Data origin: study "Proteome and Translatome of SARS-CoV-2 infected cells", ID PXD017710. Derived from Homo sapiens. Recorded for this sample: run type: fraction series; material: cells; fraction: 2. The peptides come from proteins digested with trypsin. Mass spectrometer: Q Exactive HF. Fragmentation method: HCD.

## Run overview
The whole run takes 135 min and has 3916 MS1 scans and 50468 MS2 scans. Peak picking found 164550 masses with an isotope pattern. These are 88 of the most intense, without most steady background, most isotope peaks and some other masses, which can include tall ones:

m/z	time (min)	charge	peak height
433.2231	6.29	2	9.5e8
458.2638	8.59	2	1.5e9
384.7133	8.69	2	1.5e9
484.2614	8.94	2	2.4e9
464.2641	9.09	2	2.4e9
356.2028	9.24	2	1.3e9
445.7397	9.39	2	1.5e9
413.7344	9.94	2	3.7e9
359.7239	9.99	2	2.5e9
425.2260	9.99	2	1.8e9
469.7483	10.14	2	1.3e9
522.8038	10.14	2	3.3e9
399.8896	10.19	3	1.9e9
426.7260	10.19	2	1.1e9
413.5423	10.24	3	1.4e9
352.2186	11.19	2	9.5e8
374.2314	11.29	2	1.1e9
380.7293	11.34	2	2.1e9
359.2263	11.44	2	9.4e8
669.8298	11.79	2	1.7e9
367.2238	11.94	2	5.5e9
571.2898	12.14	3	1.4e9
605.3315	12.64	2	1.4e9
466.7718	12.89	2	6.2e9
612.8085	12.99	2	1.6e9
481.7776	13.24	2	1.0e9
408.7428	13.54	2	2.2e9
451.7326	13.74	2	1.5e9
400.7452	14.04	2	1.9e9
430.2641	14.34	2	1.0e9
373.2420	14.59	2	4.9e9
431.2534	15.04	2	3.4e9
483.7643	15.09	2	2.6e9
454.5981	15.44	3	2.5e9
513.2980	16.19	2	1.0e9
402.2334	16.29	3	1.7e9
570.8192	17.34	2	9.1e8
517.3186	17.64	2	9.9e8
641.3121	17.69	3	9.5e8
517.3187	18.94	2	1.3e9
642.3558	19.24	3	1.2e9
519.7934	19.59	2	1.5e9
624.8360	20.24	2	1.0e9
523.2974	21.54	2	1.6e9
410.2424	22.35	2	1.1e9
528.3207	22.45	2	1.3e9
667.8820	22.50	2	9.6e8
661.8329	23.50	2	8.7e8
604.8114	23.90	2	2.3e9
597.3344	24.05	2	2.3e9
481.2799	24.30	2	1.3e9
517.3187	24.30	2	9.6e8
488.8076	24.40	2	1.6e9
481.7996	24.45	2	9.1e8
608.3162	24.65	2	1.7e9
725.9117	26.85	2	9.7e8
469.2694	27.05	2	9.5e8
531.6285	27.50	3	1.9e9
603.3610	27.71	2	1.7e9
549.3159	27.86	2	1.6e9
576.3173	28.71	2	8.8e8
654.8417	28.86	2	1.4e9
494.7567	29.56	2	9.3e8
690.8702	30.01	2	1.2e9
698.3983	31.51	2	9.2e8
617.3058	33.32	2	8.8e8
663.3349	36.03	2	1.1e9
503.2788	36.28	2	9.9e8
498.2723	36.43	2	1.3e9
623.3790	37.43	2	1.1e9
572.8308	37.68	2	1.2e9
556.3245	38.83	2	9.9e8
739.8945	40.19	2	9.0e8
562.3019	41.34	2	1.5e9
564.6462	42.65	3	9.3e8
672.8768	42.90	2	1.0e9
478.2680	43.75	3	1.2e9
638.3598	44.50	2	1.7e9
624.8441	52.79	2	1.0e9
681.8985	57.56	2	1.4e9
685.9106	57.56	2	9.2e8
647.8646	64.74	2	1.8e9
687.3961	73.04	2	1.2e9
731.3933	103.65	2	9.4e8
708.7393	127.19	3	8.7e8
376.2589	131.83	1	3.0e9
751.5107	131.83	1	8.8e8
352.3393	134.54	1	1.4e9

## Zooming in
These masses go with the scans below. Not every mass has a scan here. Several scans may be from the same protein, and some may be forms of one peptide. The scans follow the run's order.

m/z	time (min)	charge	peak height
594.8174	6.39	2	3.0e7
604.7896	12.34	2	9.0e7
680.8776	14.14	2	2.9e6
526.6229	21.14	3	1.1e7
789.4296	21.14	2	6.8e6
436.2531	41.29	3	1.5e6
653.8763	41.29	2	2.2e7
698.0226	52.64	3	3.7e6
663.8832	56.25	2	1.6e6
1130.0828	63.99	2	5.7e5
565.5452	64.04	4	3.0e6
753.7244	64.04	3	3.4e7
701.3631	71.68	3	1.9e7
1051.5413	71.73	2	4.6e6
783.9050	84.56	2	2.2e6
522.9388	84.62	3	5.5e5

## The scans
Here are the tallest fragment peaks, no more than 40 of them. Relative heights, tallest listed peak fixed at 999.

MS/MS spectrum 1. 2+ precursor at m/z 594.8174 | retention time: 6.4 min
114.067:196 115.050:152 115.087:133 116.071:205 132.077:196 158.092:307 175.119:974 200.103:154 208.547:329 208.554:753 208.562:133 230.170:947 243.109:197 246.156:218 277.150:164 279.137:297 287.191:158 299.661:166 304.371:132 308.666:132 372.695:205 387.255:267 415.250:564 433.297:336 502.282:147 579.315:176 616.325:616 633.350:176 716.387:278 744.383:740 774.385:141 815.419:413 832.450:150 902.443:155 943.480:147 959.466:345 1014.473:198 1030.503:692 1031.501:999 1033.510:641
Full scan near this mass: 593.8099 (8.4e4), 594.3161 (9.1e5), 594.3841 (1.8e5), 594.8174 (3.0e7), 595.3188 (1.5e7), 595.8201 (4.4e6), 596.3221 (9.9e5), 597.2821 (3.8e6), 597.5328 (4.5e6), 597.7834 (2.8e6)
Proposed sequence: (tmt)-GQSNQAQAR
Estimated confidence: confident, 99%
Source protein: Insulin-like growth factor 2 mRNA-binding protein 1 (IGF2BP1, Q9NZI8)
Ions assigned: 158.09 [y1-NH3], 175.12 [y1], 230.17 [cleaved tag], 246.16 [y2], 287.19 [b1], 387.26 [a2], 415.25 [b2], 502.28 [b3], 616.33 [b4], 716.39 [a5], 744.38 [b5], 774.39 [y7], 815.42 [b6], 902.44 [y8], 943.48 [b7]

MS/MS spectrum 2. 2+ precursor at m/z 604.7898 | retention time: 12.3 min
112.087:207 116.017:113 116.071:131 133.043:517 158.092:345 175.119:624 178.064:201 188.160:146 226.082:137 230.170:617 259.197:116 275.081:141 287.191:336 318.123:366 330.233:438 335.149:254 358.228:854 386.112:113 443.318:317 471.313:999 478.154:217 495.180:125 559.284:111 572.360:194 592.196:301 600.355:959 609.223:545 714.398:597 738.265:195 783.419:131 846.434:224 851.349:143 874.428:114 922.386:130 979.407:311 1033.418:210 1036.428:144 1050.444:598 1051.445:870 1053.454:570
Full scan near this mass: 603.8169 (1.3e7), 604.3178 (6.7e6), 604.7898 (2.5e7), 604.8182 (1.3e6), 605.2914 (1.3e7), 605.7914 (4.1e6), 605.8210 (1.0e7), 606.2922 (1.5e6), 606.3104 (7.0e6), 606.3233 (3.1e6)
Proposed sequence: (tmt)-GAIENC(cam)C(cam)R
Estimated confidence: confident, 99%
Source protein: Insulin-like growth factor 2 mRNA-binding protein 1 (IGF2BP1, Q9NZI8)
Ions assigned: 112.09 [immonium R-NH3], 133.04 [immonium C(cam)], 158.09 [y1-NH3], 175.12 [y1], 230.17 [cleaved tag], 259.20 [a1], 275.08 [internal NC(cam)], 287.19 [b1], 318.12 [y2-NH3], 330.23 [a2], 335.15 [y2], 358.23 [b2], 443.32 [a3], 471.31 [b3], 478.15 [y3-NH3], 495.18 [y3], 572.36 [a4], 592.20 [y4-NH3], 600.36 [b4], 609.22 [y4], 714.40 [b5], 738.27 [y5], 846.43 [a6], 851.35 [y6], 874.43 [b6], 922.39 [y7]

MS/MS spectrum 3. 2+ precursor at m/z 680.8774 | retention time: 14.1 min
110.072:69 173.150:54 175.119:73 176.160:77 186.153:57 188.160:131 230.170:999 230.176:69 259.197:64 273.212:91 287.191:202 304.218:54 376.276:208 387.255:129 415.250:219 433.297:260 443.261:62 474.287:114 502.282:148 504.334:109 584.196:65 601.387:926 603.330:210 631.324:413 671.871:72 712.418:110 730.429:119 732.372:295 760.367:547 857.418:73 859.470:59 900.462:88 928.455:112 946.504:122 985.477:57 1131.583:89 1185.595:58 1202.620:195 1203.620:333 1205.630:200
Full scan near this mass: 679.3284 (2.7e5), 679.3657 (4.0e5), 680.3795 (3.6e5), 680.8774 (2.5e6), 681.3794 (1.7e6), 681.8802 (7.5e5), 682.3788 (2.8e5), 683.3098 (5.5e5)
Proposed sequence: (tmt)-GQSEEPAGK(tmt)
Estimated confidence: confident, 99%
Source protein: Zinc finger CCCH domain-containing protein 11A (ZC3H11A, O75152) (or a close relative)
Ions assigned: 230.17 [cleaved tag], 259.20 [a1], 287.19 [b1], 376.28 [y1], 387.26 [a2], 415.25 [b2], 433.30 [y2], 474.29 [a3], 502.28 [b3], 504.33 [y3], 601.39 [y4], 603.33 [a4], 631.32 [b4], 671.87 [precursor-H2O(2+)], 712.42 [y5-H2O], 730.43 [y5], 732.37 [a5], 760.37 [b5], 857.42 [b6], 859.47 [y6], 900.46 [a7], 928.46 [b7], 946.50 [y7], 985.48 [b8]

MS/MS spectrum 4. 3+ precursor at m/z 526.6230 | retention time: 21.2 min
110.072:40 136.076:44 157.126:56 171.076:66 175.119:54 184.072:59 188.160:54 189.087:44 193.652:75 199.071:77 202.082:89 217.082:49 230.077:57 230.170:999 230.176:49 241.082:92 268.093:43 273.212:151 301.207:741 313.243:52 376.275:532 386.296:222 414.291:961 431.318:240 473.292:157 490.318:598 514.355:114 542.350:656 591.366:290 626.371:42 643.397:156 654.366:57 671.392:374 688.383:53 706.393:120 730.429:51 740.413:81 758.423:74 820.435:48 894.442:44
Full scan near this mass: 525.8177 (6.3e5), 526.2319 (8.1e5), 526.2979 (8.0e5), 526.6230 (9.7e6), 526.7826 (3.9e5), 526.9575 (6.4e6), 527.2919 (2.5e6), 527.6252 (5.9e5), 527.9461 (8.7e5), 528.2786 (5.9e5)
Proposed sequence: (tmt)-AIQESNDTNK(tmt)
Estimated confidence: confident, 99%
Source protein: UPF0729 protein C18orf32 (C18orf32, Q8TCD1)
Ions assigned: 184.07 [internal SN-H2O], 189.09 [internal ES-CO], 199.07 [internal ES-H2O], 202.08 [internal SN], 217.08 [internal ES], 230.08 [internal ND], 230.17 [cleaved tag], 273.21 [a1], 301.21 [b1], 376.28 [y1], 386.30 [a2], 414.29 [b2], 473.29 [y2-NH3], 490.32 [y2], 514.36 [a3], 542.35 [b3], 591.37 [y3], 643.40 [a4], 654.37 [b4-NH3], 671.39 [b4], 688.38 [y4-H2O], 706.39 [y4], 730.43 [a5], 740.41 [b5-H2O], 758.42 [b5], 820.44 [y5]

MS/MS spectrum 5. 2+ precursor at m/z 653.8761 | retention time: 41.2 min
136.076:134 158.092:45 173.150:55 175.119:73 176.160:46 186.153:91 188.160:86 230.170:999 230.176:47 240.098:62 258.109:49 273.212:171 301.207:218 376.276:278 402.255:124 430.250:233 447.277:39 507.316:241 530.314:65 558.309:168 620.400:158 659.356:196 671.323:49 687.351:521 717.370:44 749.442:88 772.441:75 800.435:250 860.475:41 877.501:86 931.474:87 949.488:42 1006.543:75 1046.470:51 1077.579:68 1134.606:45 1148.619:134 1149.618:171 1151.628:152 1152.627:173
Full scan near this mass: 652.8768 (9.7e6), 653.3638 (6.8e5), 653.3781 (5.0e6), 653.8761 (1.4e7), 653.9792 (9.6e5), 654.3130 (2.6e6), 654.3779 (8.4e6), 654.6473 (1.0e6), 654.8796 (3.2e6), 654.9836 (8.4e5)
Proposed sequence: (tmt)-AEQEIMK(tmt)
Estimated confidence: confident, 99%
Source protein: Insulin-like growth factor 2 mRNA-binding protein 1 (IGF2BP1, Q9NZI8)
Ions assigned: 230.17 [cleaved tag], 240.10 [internal EQ-H2O], 258.11 [internal EQ], 273.21 [a1], 301.21 [b1], 376.28 [y1], 402.26 [a2], 430.25 [b2], 507.32 [y2], 530.31 [a3], 558.31 [b3], 620.40 [y3], 659.36 [a4], 687.35 [b4], 749.44 [y4], 772.44 [a5], 800.44 [b5], 860.48 [y5-NH3], 877.50 [y5], 931.47 [b6], 1006.54 [y6]

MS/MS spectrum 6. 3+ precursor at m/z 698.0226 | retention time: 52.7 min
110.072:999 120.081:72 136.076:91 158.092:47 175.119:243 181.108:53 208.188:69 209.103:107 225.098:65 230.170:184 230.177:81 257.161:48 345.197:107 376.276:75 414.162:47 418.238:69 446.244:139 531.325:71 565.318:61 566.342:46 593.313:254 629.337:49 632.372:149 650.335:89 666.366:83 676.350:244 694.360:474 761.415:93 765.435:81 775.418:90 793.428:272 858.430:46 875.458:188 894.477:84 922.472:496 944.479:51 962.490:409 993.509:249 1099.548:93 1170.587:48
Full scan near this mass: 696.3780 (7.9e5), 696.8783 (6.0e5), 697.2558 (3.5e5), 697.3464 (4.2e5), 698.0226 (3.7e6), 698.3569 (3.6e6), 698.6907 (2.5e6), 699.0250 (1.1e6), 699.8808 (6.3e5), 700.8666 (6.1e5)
Proposed sequence: (tmt)-DTFTVEAHSNETIGSVR
Estimated confidence: confident, 99%
Source protein: Ubiquitin carboxyl-terminal hydrolase 24 (USP24, Q9UPU5)
Ions assigned: 110.07 [immonium H], 120.08 [immonium F], 158.09 [y1-NH3], 175.12 [y1], 181.11 [internal AH-CO], 209.10 [internal AH], 225.10 [internal HS], 230.17 [cleaved tag], 257.16 [y2-NH3], 345.20 [b1], 418.24 [y4], 446.24 [b2], 531.33 [y5], 565.32 [a3], 593.31 [b3], 632.37 [y6], 666.37 [a4], 676.35 [b4-H2O], 694.36 [b4], 761.42 [y7], 765.44 [a5], 775.42 [b5-H2O], 793.43 [b5], 858.43 [y8-NH3], 875.46 [y8], 894.48 [a6], 922.47 [b6], 944.48 [y9-H2O], 962.49 [y9], 993.51 [b7], 1099.55 [y10], 1170.59 [y11]

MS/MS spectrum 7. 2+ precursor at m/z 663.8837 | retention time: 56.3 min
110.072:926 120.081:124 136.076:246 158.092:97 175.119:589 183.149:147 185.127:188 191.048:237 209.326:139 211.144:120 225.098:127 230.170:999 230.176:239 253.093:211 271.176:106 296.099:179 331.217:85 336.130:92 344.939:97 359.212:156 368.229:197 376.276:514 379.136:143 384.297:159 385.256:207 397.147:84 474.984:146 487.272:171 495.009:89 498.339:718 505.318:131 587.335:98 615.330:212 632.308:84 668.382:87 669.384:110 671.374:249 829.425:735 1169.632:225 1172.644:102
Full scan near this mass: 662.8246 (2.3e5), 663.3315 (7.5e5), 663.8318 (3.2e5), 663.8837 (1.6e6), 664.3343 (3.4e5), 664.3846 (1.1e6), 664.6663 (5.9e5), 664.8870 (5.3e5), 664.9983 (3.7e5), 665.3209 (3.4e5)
Proposed sequence: (tmt)-Q(deam)QQVDIPLR
Estimated confidence: probable, 95%
Source protein: Insulin-like growth factor 2 mRNA-binding protein 1 (IGF2BP1, Q9NZI8)
Ions assigned: 158.09 [y1-NH3], 175.12 [y1], 230.17 [cleaved tag], 271.18 [y2-NH3], 331.22 [a1], 359.21 [b1], 368.23 [y3-NH3], 385.26 [y3], 487.27 [b2], 498.34 [y4], 587.34 [a3], 615.33 [b3], 829.43 [b5]

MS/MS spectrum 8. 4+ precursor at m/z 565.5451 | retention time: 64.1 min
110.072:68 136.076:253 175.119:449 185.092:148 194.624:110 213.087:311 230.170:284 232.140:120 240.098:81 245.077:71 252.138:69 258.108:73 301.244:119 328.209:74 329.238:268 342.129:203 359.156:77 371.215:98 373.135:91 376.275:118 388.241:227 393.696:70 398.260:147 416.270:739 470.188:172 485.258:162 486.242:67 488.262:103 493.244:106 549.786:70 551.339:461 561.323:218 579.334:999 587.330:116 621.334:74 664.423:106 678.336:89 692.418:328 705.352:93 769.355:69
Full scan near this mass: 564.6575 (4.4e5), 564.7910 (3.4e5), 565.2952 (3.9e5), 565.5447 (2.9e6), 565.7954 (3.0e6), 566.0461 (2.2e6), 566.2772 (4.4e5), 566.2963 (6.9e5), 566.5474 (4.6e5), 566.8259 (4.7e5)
Proposed sequence: (tmt)-VSYIPDEQIAQGPEN(deam)GRR
Estimated confidence: confident, 99%
Source protein: Insulin-like growth factor 2 mRNA-binding protein 1 (IGF2BP1, Q9NZI8)
Ions assigned: 136.08 [immonium Y], 175.12 [y1], 185.09 [internal PD-CO], 194.62 [y3(2+)], 213.09 [internal PD], 230.17 [cleaved tag], 240.10 [internal EQ-H2O], 245.08 [internal DE], 252.14 [y4(2+)], 258.11 [internal EQ], 301.24 [a1], 329.24 [b1], 342.13 [internal PDE], 371.22 [y3-NH3], 373.14 [internal DEQ], 388.24 [y3], 393.70 [y7(2+)], 398.26 [b2-H2O], 416.27 [b2], 470.19 [internal PDEQ], 485.26 [y4-H2O], 486.24 [y4-NH3], 493.24 [y9(2+)], 549.79 [y10(2+)], 551.34 [a3], 561.32 [b3-H2O], 579.33 [b3], 664.42 [a4], 678.34 [y12(2+)], 692.42 [b4], 769.36 [y7-NH3]

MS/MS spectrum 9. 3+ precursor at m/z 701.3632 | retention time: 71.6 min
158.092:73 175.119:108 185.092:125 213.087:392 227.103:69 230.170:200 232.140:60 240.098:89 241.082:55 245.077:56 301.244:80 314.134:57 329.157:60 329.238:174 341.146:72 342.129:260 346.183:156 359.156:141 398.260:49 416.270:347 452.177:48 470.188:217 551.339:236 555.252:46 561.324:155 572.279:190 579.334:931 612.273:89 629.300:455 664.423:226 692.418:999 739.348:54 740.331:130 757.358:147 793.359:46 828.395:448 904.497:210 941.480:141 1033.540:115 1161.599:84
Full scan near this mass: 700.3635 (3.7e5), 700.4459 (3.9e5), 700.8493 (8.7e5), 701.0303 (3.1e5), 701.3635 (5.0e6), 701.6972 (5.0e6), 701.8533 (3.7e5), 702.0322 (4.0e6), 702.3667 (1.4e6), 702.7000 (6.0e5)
Compared with scan 8, this peptide measures about 157.08 Da lighter. Recurring here: that scan's b1, b2, b3, b4 and y1.
Proposed sequence: (tmt)-VSYIPDEQIAQGPENGR
Estimated confidence: confident, 99%
Source protein: Insulin-like growth factor 2 mRNA-binding protein 1 (IGF2BP1, Q9NZI8)
Ions assigned: 158.09 [y1-NH3], 175.12 [y1], 185.09 [internal PD-CO], 213.09 [internal PD], 227.10 [internal PE], 230.17 [cleaved tag], 232.14 [y2], 245.08 [internal DE], 301.24 [a1], 329.16 [y3-NH3], 329.24 [b1], 341.15 [internal PEN], 342.13 [internal PDE], 346.18 [y3], 398.26 [b2-H2O], 416.27 [b2], 470.19 [internal PDEQ], 551.34 [a3], 555.25 [y5-NH3], 561.32 [b3-H2O], 572.28 [y5], 579.33 [b3], 612.27 [y6-NH3], 629.30 [y6], 664.42 [a4], 692.42 [b4], 739.35 [y7-H2O], 740.33 [y7-NH3], 757.36 [y7], 828.40 [y8], 904.50 [b6], 941.48 [y9], 1033.54 [b7], 1161.60 [b8]

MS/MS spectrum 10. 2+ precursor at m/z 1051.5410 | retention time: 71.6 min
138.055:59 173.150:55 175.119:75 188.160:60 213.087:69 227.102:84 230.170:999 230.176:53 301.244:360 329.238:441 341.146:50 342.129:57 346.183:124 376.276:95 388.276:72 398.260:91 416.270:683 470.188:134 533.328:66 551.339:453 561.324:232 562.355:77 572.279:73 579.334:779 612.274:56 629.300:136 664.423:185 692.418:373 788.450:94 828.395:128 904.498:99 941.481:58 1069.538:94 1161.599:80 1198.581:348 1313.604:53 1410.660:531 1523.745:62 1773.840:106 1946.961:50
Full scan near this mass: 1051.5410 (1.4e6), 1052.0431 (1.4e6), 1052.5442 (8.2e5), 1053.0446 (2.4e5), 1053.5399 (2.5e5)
Same neutral mass as scan 9, at another charge and at about the same time. The peaks in common include scan 9's b6, b8, y1, y3, y5, y6, y8 and y9.
Proposed sequence: (tmt)-VSYIPDEQIAQGPENGR
Estimated confidence: confident, 99%
Source protein: Insulin-like growth factor 2 mRNA-binding protein 1 (IGF2BP1, Q9NZI8)
Ions assigned: 175.12 [y1], 213.09 [internal PD], 227.10 [internal PE], 230.17 [cleaved tag], 301.24 [a1], 329.24 [b1], 341.15 [internal PEN], 342.13 [internal PDE], 346.18 [y3], 388.28 [a2], 398.26 [b2-H2O], 416.27 [b2], 470.19 [internal PDEQ], 551.34 [a3], 561.32 [b3-H2O], 572.28 [y5], 579.33 [b3], 612.27 [y6-NH3], 629.30 [y6], 664.42 [a4], 692.42 [b4], 828.40 [y8], 904.50 [b6], 941.48 [y9], 1069.54 [y10], 1161.60 [b8], 1198.58 [y11], 1313.60 [y12], 1410.66 [y13], 1523.75 [y14], 1773.84 [y16]

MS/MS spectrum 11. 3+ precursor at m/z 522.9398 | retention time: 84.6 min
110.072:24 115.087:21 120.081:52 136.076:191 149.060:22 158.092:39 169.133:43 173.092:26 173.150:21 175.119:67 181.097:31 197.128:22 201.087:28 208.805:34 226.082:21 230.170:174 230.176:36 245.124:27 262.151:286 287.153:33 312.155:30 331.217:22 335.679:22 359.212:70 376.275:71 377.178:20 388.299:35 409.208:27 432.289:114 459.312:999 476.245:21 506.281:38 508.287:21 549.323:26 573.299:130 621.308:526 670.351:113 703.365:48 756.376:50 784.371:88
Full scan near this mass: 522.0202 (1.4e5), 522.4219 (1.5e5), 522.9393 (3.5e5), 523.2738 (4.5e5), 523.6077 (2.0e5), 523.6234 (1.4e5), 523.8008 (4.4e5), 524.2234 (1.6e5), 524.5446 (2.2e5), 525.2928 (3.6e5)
Proposed sequence: (tmt)-EFDYLPPVDSR
Estimated confidence: confident, 99%
Source protein: Ubiquitin carboxyl-terminal hydrolase 24 (USP24, Q9UPU5)
Ions assigned: 120.08 [immonium F], 136.08 [immonium Y], 158.09 [y1-NH3], 169.13 [internal PV-CO], 175.12 [y1], 197.13 [internal PV], 230.17 [cleaved tag], 245.12 [y2-NH3], 262.15 [y2], 287.15 [y5(2+)], 312.16 [internal PVD], 331.22 [a1], 335.68 [y6(2+)], 359.21 [b1], 377.18 [y3], 409.21 [internal PPVD], 476.25 [y4], 506.28 [b2], 573.30 [y5], 621.31 [b3], 670.35 [y6], 756.38 [a4], 784.37 [b4]

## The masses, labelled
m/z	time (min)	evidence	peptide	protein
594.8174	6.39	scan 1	(tmt)-GQSNQAQAR	IGF2BP1
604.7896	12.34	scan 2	(tmt)-GAIENC(cam)C(cam)R	IGF2BP1
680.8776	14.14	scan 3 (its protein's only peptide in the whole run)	(tmt)-GQSEEPAGK(tmt)	ZC3H11A (or a close relative) (rests on one peptide)
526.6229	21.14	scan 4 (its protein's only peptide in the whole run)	(tmt)-AIQESNDTNK(tmt)	C18orf32 (rests on one peptide)
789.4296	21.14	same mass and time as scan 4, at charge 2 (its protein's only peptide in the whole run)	(tmt)-AIQESNDTNK(tmt)	C18orf32 (rests on one peptide)
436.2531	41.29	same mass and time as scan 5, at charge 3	(tmt)-AEQEIMK(tmt)	IGF2BP1
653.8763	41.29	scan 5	(tmt)-AEQEIMK(tmt)	IGF2BP1
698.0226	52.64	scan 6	(tmt)-DTFTVEAHSNETIGSVR	USP24
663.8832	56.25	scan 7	(tmt)-Q(deam)QQVDIPLR	IGF2BP1
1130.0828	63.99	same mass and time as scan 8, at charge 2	(tmt)-VSYIPDEQIAQGPEN(deam)GRR	IGF2BP1
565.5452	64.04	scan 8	(tmt)-VSYIPDEQIAQGPEN(deam)GRR	IGF2BP1
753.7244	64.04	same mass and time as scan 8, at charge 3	(tmt)-VSYIPDEQIAQGPEN(deam)GRR	IGF2BP1
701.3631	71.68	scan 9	(tmt)-VSYIPDEQIAQGPENGR	IGF2BP1
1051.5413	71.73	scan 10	(tmt)-VSYIPDEQIAQGPENGR	IGF2BP1
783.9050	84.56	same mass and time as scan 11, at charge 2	(tmt)-EFDYLPPVDSR	USP24
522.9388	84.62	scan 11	(tmt)-EFDYLPPVDSR	USP24

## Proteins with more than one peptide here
- Scans 1, 2, 5, 7, 8, 9 and 10: 6 peptides of Insulin-like growth factor 2 mRNA-binding protein 1 (IGF2BP1, Q9NZI8). These scans cover residues 151-168, 191-199, 331-345 and 567-575 of its 577 residues.
- Scans 6 and 11: 2 peptides of Ubiquitin carboxyl-terminal hydrolase 24 (USP24, Q9UPU5). These scans cover residues 971-987 and 1673-1683 of its 2620 residues.